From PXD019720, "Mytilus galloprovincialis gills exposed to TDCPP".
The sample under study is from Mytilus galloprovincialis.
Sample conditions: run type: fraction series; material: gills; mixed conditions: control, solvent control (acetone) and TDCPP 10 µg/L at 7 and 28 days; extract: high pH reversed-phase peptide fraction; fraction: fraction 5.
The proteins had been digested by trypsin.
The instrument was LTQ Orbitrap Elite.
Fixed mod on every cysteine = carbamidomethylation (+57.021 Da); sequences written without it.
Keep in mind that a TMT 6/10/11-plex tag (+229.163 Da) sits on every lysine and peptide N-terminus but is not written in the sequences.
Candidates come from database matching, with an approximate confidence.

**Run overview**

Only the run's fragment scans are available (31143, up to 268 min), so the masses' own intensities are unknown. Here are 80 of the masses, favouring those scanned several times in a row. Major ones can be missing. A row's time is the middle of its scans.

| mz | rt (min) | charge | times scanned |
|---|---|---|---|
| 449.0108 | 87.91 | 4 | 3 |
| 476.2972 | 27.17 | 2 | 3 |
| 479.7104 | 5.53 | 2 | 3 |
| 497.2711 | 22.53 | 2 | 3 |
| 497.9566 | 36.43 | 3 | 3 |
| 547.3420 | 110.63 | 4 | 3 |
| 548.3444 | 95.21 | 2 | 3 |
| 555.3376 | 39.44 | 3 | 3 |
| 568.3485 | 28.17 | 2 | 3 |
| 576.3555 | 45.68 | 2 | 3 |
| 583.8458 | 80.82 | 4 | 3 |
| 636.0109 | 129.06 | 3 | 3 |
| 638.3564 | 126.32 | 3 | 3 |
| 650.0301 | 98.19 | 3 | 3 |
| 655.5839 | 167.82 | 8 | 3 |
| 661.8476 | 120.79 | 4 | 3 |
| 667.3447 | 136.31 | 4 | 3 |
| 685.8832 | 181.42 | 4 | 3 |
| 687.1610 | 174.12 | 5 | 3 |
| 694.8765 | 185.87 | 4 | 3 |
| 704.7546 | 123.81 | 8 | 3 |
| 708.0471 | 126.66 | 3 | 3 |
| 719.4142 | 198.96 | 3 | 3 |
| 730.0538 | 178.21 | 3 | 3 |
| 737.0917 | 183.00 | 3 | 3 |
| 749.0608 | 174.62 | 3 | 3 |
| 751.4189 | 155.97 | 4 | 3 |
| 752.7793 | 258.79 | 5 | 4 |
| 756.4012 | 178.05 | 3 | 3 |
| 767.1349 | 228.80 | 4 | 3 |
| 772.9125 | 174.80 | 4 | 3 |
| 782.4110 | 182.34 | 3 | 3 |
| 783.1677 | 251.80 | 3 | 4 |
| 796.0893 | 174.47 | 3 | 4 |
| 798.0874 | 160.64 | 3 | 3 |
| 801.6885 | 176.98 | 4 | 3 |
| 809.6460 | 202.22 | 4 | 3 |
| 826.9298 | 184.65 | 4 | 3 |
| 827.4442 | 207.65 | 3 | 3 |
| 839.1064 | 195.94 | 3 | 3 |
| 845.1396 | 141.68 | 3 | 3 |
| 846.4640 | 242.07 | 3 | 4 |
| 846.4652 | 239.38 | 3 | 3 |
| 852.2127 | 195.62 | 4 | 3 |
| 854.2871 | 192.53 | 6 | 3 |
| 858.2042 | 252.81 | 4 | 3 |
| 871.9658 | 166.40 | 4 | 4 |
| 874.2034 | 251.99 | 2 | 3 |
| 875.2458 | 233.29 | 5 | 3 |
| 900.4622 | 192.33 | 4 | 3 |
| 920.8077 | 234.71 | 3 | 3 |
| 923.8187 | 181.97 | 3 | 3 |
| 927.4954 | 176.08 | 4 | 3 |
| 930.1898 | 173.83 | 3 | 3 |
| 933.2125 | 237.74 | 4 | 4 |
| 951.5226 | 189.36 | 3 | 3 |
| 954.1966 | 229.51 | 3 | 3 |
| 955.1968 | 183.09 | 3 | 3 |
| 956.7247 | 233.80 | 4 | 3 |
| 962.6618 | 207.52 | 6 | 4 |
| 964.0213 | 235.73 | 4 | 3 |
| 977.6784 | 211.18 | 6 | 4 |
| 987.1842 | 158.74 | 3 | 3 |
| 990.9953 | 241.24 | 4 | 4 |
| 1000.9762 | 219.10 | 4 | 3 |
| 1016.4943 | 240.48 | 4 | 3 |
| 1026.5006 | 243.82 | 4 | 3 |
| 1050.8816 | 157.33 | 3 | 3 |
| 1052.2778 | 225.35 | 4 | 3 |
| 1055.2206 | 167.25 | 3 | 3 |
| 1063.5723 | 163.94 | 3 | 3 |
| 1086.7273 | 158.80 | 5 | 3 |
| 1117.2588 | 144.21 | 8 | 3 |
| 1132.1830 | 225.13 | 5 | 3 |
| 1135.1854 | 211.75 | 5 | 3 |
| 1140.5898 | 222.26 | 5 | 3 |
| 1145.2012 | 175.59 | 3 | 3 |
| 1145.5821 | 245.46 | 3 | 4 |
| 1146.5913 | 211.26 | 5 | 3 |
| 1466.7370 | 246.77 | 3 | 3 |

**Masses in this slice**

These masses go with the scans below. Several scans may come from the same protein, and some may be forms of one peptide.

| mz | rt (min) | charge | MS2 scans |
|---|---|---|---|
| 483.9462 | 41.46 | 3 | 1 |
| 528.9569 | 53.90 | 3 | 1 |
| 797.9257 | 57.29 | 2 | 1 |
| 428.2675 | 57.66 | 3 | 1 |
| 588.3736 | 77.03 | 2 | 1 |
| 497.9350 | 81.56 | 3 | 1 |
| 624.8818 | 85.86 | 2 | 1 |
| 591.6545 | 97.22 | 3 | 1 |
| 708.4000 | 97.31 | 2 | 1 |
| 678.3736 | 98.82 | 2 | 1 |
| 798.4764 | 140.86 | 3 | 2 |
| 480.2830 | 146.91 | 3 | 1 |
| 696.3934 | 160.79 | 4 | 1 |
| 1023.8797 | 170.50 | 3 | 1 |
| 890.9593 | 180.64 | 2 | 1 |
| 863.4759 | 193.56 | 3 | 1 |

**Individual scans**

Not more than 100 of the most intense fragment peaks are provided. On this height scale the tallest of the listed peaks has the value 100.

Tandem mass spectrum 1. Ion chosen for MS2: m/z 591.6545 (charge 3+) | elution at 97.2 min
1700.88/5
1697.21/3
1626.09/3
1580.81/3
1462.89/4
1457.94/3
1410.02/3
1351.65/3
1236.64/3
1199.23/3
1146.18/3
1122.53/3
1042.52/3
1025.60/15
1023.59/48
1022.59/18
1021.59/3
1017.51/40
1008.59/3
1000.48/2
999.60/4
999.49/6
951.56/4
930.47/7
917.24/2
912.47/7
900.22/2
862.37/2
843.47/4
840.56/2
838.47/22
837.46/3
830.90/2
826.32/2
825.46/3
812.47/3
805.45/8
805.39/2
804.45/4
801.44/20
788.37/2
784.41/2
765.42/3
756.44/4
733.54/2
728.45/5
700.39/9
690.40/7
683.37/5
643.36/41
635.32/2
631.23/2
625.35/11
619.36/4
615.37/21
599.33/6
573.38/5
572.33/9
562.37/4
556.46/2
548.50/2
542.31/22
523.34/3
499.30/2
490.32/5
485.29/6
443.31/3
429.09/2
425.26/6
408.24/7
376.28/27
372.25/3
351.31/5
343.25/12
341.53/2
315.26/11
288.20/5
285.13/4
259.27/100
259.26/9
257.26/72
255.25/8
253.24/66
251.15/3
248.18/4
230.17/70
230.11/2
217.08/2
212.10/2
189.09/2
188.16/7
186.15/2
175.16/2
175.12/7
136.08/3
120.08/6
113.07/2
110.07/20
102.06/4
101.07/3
Marked peaks:
175.12 y1
288.20 y2
425.26 y3
572.33 y4
700.39 y5
801.44 y6
930.47 y7
1017.51 y8
485.29 b3
542.31 b4
643.36 b5
756.44 b6
843.47 b7
408.24 y3-NH3
683.37 y5-NH3
784.41 y6-NH3
912.47 y7-H2O
999.49 y8-H2O
1000.48 y8-NH3
625.35 b5-H2O
825.46 b7-H2O
1580.81 b13-H2O
615.37 a5
728.45 a6
101.07 immonium Q
102.06 immonium E
110.07 immonium H
120.08 immonium F
230.17 whole tag
Candidates, best first: {"GPTGTISETQFHLR": 0.99}
From: Myosin III (MGAL_10B073087, A0A8B6BZR5)

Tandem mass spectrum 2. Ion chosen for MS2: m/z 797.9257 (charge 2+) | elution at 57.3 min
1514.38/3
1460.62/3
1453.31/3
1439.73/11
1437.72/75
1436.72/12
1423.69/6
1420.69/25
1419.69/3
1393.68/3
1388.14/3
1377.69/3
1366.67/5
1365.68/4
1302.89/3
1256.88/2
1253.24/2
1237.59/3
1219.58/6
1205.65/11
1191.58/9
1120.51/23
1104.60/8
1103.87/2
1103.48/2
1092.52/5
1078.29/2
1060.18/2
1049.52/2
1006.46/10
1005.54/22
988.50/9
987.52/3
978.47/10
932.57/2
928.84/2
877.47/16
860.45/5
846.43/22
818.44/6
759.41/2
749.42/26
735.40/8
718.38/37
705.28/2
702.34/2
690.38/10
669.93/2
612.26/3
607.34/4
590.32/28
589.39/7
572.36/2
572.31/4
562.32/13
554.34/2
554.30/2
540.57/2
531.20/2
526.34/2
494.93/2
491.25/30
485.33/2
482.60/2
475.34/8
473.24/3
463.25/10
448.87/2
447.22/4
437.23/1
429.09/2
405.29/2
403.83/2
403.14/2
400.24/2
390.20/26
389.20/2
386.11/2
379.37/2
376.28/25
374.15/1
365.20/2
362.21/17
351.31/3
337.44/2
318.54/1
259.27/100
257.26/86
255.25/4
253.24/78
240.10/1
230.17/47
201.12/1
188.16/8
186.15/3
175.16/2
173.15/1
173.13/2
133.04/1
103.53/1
Marked peaks:
376.28 y1
475.34 y2
589.39 y3
749.42 y4
877.47 y5
1005.54 y6
1104.60 y7
1205.65 y8
390.20 b1
491.25 b2
590.32 b3
718.38 b4
846.43 b5
1006.46 b6
1120.51 b7
1219.58 b8
572.36 y3-NH3
860.45 y5-NH3
988.50 y6-NH3
473.24 b2-H2O
572.31 b3-H2O
1103.48 b7-NH3
362.21 a1
463.25 a2
562.32 a3
690.38 a4
818.44 a5
978.47 a6
1092.52 a7
1191.58 a8
374.15 internal-CNV
403.14 internal-QCN
531.20 internal-QQCN
133.04 immonium C(cam)
230.17 whole tag
Candidates, best first: {"CTVQQCNVK": 0.99}
From: Uncharacterized protein (MGAL_10B061575, A0A8B6EA84)

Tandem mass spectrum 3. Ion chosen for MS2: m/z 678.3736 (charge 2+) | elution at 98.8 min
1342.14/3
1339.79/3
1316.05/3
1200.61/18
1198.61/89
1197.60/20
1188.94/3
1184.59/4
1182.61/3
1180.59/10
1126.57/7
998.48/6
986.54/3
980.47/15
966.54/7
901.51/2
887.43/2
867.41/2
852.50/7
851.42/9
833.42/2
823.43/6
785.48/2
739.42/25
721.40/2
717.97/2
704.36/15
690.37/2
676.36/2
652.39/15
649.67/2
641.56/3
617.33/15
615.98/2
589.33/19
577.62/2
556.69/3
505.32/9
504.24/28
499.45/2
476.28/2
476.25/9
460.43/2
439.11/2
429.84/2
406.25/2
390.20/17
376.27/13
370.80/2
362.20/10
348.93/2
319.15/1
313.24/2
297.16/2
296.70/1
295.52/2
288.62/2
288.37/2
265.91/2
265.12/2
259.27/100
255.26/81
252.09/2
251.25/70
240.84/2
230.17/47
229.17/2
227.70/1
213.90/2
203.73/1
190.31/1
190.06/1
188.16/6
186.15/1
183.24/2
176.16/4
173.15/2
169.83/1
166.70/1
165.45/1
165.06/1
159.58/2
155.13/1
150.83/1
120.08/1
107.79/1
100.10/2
Marked peaks:
376.27 y1
505.32 y2
652.39 y3
739.42 y4
852.50 y5
966.54 y6
390.20 b1
504.24 b2
617.33 b3
704.36 b4
851.42 b5
980.47 b6
721.40 y4-H2O
833.42 b5-H2O
362.20 a1
476.25 a2
589.33 a3
676.36 a4
823.43 a5
120.08 immonium F
230.17 whole tag
Candidates, best first: {"CNISFEK": 0.99}
From: Uncharacterized protein (MGAL_10B061575, A0A8B6EA84)

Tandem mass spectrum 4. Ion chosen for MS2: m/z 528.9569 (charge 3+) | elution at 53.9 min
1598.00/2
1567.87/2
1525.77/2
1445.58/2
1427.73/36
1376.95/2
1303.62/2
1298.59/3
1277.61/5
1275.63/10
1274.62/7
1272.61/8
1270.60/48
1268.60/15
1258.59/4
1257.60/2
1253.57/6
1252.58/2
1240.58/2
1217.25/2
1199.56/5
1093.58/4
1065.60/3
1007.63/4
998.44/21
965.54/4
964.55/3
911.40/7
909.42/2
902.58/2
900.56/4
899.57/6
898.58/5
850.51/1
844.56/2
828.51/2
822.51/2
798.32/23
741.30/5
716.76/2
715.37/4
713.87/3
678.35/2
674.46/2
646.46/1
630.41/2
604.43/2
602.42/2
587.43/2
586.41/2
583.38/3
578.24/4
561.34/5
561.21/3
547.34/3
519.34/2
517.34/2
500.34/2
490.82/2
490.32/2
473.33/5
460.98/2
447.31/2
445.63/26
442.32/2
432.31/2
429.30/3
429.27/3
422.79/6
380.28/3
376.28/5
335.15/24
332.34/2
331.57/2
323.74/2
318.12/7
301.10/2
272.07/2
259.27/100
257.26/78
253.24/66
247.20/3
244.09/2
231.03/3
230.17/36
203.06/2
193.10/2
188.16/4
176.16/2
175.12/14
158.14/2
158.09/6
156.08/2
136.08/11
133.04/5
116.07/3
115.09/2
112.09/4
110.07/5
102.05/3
Marked peaks:
175.12 y1
335.15 y2
578.24 y4
741.30 y5
798.32 y6
911.40 y7
998.44 y8
587.43 b1
674.46 b2
844.56 b4
422.79 b4++
1007.63 b5
561.34 b6++
158.09 y1-NH3
318.12 y2-NH3
561.21 y4-NH3
646.46 a2
102.05 immonium E
112.09 immonium R-NH3
133.04 immonium C(cam)
136.08 immonium Y
230.17 whole tag
Candidates, best first: {"KSIGYNECR": 0.99}
From: Uncharacterized protein (MGAL_10B061575, A0A8B6EA84)

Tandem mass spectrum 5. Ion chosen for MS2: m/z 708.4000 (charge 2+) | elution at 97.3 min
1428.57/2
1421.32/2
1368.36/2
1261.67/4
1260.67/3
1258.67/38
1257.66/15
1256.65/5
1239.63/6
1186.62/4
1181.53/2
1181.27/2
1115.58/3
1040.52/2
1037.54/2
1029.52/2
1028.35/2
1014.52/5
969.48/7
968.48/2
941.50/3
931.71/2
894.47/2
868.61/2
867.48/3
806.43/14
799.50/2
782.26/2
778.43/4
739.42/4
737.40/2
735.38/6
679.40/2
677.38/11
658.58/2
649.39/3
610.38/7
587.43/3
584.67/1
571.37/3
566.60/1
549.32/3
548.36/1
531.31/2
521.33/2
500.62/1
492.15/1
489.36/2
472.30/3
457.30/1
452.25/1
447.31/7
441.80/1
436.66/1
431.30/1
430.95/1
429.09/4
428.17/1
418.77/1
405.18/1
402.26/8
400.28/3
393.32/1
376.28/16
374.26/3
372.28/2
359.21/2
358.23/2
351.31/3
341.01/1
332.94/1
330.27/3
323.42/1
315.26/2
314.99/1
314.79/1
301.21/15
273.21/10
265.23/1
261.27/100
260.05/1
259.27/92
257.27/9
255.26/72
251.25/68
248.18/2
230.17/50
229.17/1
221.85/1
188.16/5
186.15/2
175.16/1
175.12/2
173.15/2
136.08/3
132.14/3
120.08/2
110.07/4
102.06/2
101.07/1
Marked peaks:
376.28 y1
447.31 y2
610.38 y3
739.42 y4
867.48 y5
1115.58 y7
301.21 b1
402.26 b2
549.32 b3
677.38 b4
806.43 b5
969.48 b6
1040.52 b7
531.31 b3-H2O
273.21 a1
374.26 a2
521.33 a3
649.39 a4
778.43 a5
941.50 a6
101.07 immonium Q
102.06 immonium E
120.08 immonium F
136.08 immonium Y
230.17 whole tag
Candidates, best first: {"ATFQEYAK": 0.99}
From: Annexin (MGAL_10B048093, A0A8B6F861)

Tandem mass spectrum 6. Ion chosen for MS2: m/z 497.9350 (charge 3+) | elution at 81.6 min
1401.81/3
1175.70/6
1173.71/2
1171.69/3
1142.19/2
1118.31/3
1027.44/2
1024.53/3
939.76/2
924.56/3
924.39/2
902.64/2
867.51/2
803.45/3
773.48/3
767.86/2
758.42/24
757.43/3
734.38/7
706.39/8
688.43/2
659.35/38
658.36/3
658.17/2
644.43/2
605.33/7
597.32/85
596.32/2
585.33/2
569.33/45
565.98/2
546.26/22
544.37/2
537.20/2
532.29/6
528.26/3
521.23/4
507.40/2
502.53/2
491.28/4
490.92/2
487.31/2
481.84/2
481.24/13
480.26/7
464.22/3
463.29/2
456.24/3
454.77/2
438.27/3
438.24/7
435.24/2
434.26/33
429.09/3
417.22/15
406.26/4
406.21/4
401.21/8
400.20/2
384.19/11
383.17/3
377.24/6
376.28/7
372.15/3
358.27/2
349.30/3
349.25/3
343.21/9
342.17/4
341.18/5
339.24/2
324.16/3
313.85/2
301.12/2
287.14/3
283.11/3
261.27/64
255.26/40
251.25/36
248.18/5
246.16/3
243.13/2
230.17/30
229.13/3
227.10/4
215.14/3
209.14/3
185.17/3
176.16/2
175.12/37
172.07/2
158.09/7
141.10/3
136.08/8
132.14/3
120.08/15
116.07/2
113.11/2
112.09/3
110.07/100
Marked peaks:
175.12 y1
246.16 y2
417.22 y4
546.26 y5
659.35 y6
758.42 y7
377.24 b1
434.26 b2
597.32 b3
734.38 b4
158.09 y1-NH3
229.13 y2-NH3
400.20 y4-NH3
528.26 y5-H2O
349.25 a1
406.26 a2
569.33 a3
706.39 a4
172.07 internal-GN
215.14 internal-IE-CO
243.13 internal-IE
283.11 internal-EGN-H2O
301.12 internal-EGN
372.15 internal-EGNA
110.07 immonium H
112.09 immonium R-NH3
120.08 immonium F
136.08 immonium Y
230.17 whole tag
Candidates, best first: {"FGYHVIEGNAR": 0.99}
From: Uncharacterized protein (MGAL_10B019201, A0A8B6BYR4)

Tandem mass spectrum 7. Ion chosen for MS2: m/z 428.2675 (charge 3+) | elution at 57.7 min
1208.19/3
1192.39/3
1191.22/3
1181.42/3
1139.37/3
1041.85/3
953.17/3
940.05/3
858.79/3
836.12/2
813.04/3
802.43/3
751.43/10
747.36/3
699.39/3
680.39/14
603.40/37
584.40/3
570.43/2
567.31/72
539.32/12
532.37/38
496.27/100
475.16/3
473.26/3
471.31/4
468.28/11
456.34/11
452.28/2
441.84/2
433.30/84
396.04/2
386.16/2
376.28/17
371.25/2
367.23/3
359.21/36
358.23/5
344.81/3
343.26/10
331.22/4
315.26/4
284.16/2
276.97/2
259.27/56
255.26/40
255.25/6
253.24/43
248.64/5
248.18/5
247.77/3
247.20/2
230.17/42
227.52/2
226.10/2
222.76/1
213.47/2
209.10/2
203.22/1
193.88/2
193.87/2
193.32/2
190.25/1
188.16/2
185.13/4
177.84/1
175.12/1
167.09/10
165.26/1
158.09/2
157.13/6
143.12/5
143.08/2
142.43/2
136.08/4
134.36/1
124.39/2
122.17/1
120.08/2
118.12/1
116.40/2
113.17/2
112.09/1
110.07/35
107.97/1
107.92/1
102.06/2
Marked peaks:
376.28 y1
433.30 y2
532.37 y3
603.40 y4
359.21 b1
496.27 b2
248.64 b2++
567.31 b3
284.16 b3++
680.39 b4
751.43 b5
331.22 a1
468.28 a2
539.32 a3
157.13 internal-AL-CO
185.13 internal-AL
209.10 internal-HA
102.06 immonium E
110.07 immonium H
230.17 whole tag
Candidates, best first: {"EHALAVGK": 0.99}
From: PUA domain protein (MGAL_10B037976, A0A8B6BM23)

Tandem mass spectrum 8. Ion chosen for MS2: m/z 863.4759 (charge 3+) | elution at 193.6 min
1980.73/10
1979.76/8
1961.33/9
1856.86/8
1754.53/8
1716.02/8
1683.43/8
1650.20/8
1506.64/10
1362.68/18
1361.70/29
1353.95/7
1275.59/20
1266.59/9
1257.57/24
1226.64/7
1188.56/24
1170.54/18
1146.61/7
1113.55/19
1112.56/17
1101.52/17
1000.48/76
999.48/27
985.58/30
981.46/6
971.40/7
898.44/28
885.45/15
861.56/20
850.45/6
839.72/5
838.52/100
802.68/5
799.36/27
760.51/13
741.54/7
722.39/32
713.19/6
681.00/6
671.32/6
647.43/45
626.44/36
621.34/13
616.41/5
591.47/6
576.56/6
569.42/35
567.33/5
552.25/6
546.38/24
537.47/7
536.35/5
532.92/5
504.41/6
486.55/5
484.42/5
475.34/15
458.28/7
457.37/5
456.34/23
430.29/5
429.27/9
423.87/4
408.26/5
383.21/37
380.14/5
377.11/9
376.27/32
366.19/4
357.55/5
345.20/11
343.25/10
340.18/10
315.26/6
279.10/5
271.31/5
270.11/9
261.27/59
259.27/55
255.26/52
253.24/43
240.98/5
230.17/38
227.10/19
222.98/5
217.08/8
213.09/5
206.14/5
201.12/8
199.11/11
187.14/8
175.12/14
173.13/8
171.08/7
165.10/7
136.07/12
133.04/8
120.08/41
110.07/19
Marked peaks:
376.27 y1
475.34 y2
546.38 y3
647.43 y4
760.51 y5
861.56 y6
345.20 b1
458.28 b2
621.34 b3
722.39 b4
885.45 b5
1000.48 b6
1101.52 b7
1188.56 b8
1275.59 b9
1170.54 b8-H2O
430.29 a2
340.18 internal-PEL
380.14 internal-TYD
429.27 internal-LTLT
136.07 immonium Y
230.17 whole tag
Candidates, best first: {"DIYTYDTSSPELLTLTAVK": 0.99}
From: Uncharacterized protein (MGAL_10B001073, A0A8B6H6F6)

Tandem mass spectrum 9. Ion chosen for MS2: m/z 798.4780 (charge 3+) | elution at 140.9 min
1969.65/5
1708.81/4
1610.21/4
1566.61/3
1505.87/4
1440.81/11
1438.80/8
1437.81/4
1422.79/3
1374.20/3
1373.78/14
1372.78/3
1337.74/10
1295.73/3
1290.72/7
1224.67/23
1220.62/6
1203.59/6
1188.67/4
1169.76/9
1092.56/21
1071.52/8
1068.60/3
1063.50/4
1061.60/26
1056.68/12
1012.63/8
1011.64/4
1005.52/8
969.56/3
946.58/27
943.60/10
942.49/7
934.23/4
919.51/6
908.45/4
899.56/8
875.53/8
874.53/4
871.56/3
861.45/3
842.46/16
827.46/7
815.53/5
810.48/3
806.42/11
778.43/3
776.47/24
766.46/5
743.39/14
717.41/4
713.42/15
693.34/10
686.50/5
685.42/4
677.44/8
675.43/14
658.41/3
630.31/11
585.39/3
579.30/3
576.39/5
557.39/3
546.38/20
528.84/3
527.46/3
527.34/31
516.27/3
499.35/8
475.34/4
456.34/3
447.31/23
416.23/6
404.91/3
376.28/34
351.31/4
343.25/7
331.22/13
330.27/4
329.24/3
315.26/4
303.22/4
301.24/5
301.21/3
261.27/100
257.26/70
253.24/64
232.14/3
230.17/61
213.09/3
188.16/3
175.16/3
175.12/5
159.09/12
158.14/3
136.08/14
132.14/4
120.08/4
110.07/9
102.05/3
Marked peaks:
376.28 y1
447.31 y2
546.38 y3
675.43 y4
776.47 y5
946.58 y7
1061.60 y8
1224.67 y9
1337.74 y10
329.24 b1
686.50 b2
815.53 b3
943.60 b4
1056.68 b5
528.84 b5++
1169.76 b6
585.39 b6++
717.41 y11-NH3++
301.24 a1
102.05 immonium E
136.08 immonium Y
230.17 whole tag
Candidates, best first: {"VKEQLLYN[Deamidated]GITEVAK": 0.99}
From: Myosin III (MGAL_10B073087, A0A8B6BZR5)

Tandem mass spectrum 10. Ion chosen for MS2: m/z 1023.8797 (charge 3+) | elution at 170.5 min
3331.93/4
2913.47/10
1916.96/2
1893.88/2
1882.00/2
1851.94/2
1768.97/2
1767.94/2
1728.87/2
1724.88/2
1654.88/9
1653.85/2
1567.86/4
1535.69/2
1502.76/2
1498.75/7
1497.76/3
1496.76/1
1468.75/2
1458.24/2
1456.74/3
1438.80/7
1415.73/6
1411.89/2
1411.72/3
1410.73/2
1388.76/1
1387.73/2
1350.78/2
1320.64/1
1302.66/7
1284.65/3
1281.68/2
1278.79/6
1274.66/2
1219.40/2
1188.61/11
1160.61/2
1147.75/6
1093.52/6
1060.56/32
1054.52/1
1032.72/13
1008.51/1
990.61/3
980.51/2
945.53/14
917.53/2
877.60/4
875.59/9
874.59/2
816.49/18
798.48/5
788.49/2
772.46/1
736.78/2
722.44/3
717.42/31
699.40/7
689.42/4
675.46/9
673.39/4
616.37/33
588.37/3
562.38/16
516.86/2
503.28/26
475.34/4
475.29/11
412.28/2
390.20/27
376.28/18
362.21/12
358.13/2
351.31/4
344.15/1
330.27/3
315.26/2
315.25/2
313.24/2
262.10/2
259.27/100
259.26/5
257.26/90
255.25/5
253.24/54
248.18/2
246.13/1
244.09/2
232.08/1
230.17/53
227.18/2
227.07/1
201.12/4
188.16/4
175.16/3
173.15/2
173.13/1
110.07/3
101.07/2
Marked peaks:
376.28 y1
475.34 y2
562.38 y3
675.46 y4
1032.72 y5
516.86 y5++
1147.75 y6
1278.79 y7
1567.86 y9
1654.88 y10
390.20 b1
503.28 b2
616.37 b3
717.42 b4
816.49 b5
945.53 b6
1060.56 b7
1188.61 b8
1302.66 b9
1502.76 b11
699.40 b4-H2O
798.48 b5-H2O
1284.65 b9-H2O
362.21 a1
475.29 a2
588.37 a3
689.42 a4
788.49 a5
1160.61 a8
1274.66 a9
173.13 internal-TV-CO
201.12 internal-TV
227.18 internal-LL
244.09 internal-DQ
344.15 internal-VED
358.13 internal-DQN
101.07 immonium Q
230.17 whole tag
Candidates, best first: {"CLLTVEDQNISECMDKLSVK": 0.99}
From: Uncharacterized protein (MGAL_10B061575, A0A8B6EA84)

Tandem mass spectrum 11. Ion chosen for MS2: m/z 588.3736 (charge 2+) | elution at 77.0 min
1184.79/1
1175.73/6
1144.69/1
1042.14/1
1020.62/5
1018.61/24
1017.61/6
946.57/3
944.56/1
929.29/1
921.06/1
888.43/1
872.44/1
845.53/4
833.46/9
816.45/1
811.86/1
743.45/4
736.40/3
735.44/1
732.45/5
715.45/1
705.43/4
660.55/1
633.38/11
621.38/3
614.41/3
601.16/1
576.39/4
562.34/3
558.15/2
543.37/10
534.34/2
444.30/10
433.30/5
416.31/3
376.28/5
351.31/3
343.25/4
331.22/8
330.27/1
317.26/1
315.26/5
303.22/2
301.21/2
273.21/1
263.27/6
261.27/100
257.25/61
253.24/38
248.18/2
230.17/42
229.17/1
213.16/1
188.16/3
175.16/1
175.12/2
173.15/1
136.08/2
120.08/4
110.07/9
Marked peaks:
376.28 y1
433.30 y2
562.34 y3
633.38 y4
732.45 y5
845.53 y6
331.22 b1
444.30 b2
543.37 b3
614.41 b4
743.45 b5
303.22 a1
416.31 a2
715.45 a5
1175.73 prec
230.17 whole tag
Candidates, best first: {"TIVAEGK": 0.98}
From: PUA domain protein (MGAL_10B037976, A0A8B6BM23)

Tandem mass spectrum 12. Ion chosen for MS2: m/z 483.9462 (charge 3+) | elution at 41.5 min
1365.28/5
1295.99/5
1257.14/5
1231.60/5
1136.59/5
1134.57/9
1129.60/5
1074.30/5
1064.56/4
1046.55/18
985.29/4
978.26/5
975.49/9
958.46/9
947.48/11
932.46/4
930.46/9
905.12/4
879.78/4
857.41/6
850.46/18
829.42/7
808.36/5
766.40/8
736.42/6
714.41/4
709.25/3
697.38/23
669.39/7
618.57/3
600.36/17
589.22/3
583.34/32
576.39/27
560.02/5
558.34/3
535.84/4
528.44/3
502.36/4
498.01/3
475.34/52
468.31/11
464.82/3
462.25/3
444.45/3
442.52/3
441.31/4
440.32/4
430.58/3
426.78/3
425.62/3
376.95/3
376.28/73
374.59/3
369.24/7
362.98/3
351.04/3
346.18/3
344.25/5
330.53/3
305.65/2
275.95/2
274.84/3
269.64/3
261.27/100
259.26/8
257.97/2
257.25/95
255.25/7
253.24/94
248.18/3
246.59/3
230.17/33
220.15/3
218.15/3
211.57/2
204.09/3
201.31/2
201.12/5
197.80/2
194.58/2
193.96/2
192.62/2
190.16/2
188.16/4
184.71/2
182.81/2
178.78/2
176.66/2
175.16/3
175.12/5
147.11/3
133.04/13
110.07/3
Marked peaks:
376.28 y1
475.34 y2
576.39 y3
736.42 y4
850.46 y5
1064.56 y7
600.36 b3
714.41 b4
975.49 b6
947.48 y6-H2O
1046.55 y7-H2O
468.31 b2-NH3
583.34 b3-NH3
697.38 b4-NH3
857.41 b5-NH3
958.46 b6-NH3
133.04 immonium C(cam)
230.17 whole tag
Candidates, best first: {"RVDNCTVK": 0.99}
From: peptidylprolyl isomerase (AM593_10491, A0A3R5TR15)

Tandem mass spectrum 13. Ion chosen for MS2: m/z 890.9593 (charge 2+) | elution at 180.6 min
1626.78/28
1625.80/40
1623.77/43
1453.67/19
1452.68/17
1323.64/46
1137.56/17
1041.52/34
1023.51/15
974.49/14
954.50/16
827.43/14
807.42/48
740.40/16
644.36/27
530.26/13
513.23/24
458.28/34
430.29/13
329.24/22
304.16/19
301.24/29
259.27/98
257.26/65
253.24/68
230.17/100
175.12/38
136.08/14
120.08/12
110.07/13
Marked peaks:
175.12 y1
304.16 y2
530.26 y4
740.40 y6
827.43 y7
974.49 y8
1137.56 y9
1323.64 y10
1452.68 y11
329.24 b1
458.28 b2
644.36 b3
807.42 b4
954.50 b5
1041.52 b6
513.23 y4-NH3
1023.51 b6-H2O
301.24 a1
430.29 a2
120.08 immonium F
136.08 immonium Y
230.17 whole tag
Candidates, best first: {"VEWYFSPLPEER": 0.99}
From: 3-hydroxyisobutyryl-CoA hydrolase, mitochondrial (MGAL_10B003007, A0A8B6DLS0)

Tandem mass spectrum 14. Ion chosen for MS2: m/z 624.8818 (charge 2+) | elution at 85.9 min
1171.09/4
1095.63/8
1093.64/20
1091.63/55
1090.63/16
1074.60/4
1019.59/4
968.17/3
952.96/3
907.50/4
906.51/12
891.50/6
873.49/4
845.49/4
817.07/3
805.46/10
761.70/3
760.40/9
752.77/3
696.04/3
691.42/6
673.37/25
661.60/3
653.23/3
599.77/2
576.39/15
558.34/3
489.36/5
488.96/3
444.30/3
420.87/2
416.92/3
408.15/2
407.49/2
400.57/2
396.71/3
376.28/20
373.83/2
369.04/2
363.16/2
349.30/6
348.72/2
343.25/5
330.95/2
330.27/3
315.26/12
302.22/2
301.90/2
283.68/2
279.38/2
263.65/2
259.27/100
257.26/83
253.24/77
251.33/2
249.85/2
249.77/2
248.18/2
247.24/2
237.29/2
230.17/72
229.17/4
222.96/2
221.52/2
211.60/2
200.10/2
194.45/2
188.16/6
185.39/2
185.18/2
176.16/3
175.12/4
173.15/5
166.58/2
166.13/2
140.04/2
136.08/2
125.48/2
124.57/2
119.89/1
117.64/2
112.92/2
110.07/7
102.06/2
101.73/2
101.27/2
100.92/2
Marked peaks:
376.28 y1
489.36 y2
576.39 y3
691.42 y4
805.46 y5
906.51 y6
343.25 b1
444.30 b2
558.34 b3
673.37 b4
760.40 b5
873.49 b6
315.26 a1
845.49 a6
230.17 whole tag
Candidates, best first: {"LTNDSIK": 0.99}
From: Myeloid differentiation factor 88 b (M1RB84)

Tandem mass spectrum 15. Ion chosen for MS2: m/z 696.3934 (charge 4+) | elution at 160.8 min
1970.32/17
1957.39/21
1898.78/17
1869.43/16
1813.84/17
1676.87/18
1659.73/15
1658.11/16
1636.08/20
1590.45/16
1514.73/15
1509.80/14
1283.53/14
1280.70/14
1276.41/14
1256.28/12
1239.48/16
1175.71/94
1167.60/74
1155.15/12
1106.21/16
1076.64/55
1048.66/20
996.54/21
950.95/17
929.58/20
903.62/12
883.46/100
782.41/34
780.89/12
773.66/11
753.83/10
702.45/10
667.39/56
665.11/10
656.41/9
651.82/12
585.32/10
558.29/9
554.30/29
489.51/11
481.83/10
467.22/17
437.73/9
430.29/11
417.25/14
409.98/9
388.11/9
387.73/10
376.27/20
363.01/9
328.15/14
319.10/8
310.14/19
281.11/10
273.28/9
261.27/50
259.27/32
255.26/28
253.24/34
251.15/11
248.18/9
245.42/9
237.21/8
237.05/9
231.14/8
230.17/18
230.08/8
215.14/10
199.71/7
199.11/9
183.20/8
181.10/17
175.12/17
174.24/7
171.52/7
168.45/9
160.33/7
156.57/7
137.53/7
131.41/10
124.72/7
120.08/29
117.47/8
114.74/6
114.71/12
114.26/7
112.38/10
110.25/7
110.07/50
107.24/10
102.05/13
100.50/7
Marked peaks:
175.12 y1
417.25 y3
554.30 y4
667.39 y5
782.41 y6
883.46 y7
996.54 y8
1167.60 y10
1280.70 y11
702.45 b2
929.58 b4
1076.64 b5
1175.71 b6
1048.66 a5
310.14 internal-PTE-H2O
328.15 internal-PTE
467.22 internal-TDLH
102.05 immonium E
110.07 immonium H
120.08 immonium F
230.17 whole tag
Candidates, best first: {"KDVQFVPTELGNITDLHLER": 0.99}
From: Transmembrane protein 143 (MGAL_10B009482, A0A8B6FQ82)

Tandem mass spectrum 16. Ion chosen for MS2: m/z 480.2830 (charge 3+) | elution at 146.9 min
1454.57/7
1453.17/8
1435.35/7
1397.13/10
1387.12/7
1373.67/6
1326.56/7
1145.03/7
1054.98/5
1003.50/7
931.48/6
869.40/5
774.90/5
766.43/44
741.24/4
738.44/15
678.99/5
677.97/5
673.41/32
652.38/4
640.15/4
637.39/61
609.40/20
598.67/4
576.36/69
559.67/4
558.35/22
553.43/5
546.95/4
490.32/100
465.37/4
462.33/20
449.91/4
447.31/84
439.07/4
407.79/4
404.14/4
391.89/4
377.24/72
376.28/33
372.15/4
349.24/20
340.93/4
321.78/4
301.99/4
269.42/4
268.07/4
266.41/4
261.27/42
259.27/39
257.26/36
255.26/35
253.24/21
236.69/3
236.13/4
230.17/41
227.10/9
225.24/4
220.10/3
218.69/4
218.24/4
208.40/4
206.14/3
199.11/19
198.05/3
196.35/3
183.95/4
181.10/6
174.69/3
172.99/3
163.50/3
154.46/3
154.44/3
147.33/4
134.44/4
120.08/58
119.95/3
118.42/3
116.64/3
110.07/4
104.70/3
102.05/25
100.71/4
Marked peaks:
376.28 y1
447.31 y2
576.36 y3
673.41 y4
377.24 b1
490.32 b2
637.39 b3
766.43 b4
558.35 y3-H2O
349.24 a1
462.33 a2
609.40 a3
738.44 a4
199.11 internal-EP-CO
227.10 internal-EP
102.05 immonium E
120.08 immonium F
230.17 whole tag
Candidates, best first: {"FIFEPEAK": 0.99}
From: Uncharacterized protein (MGAL_10B061575, A0A8B6EA84)

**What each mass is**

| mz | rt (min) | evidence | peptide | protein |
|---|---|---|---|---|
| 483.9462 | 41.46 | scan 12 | RVDNCTVK | peptidylprolyl isomerase (A0A3R5TR15) |
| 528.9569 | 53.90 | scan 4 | KSIGYNECR | Uncharacterized protein (A0A8B6EA84) |
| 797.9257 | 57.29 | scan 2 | CTVQQCNVK | Uncharacterized protein (A0A8B6EA84) |
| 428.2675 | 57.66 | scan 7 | EHALAVGK | PUA domain protein (A0A8B6BM23) |
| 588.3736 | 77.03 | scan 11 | TIVAEGK | PUA domain protein (A0A8B6BM23) |
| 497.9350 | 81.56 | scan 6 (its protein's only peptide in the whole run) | FGYHVIEGNAR | Uncharacterized protein (A0A8B6BYR4) (rests on one peptide) |
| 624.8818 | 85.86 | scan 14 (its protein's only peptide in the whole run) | LTNDSIK | Myeloid differentiation factor 88 b (M1RB84) (rests on one peptide) |
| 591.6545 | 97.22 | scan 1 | GPTGTISETQFHLR | Myosin III (A0A8B6BZR5) |
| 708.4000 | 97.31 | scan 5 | ATFQEYAK | Annexin (A0A8B6F861) |
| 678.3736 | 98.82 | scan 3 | CNISFEK | Uncharacterized protein (A0A8B6EA84) |
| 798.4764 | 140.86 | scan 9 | VKEQLLYN[Deamidated]GITEVAK | Myosin III (A0A8B6BZR5) |
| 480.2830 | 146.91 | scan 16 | FIFEPEAK | Uncharacterized protein (A0A8B6EA84) |
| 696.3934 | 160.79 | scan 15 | KDVQFVPTELGNITDLHLER | Transmembrane protein 143 (A0A8B6FQ82) |
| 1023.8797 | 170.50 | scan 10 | CLLTVEDQNISECMDKLSVK | Uncharacterized protein (A0A8B6EA84) |
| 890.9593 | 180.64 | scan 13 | VEWYFSPLPEER | 3-hydroxyisobutyryl-CoA hydrolase, mitochondrial (A0A8B6DLS0) |
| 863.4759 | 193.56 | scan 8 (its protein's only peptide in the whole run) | DIYTYDTSSPELLTLTAVK | Uncharacterized protein (A0A8B6H6F6) (rests on one peptide) |

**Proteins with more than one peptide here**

- Scans 1 and 9: 2 peptides of Myosin III (MGAL_10B073087, A0A8B6BZR5). These scans cover residues 298-311 and 408-422 of its 449 residues.
- Scans 2, 3, 4, 10 and 16: 5 peptides of Uncharacterized protein (MGAL_10B061575, A0A8B6EA84). These scans cover residues 28-47, 122-129, 243-251 and 296-311 of its 314 residues.
- Scans 7 and 11: 2 peptides of PUA domain protein (MGAL_10B037976, A0A8B6BM23). These scans cover residues 134-148 of its 182 residues.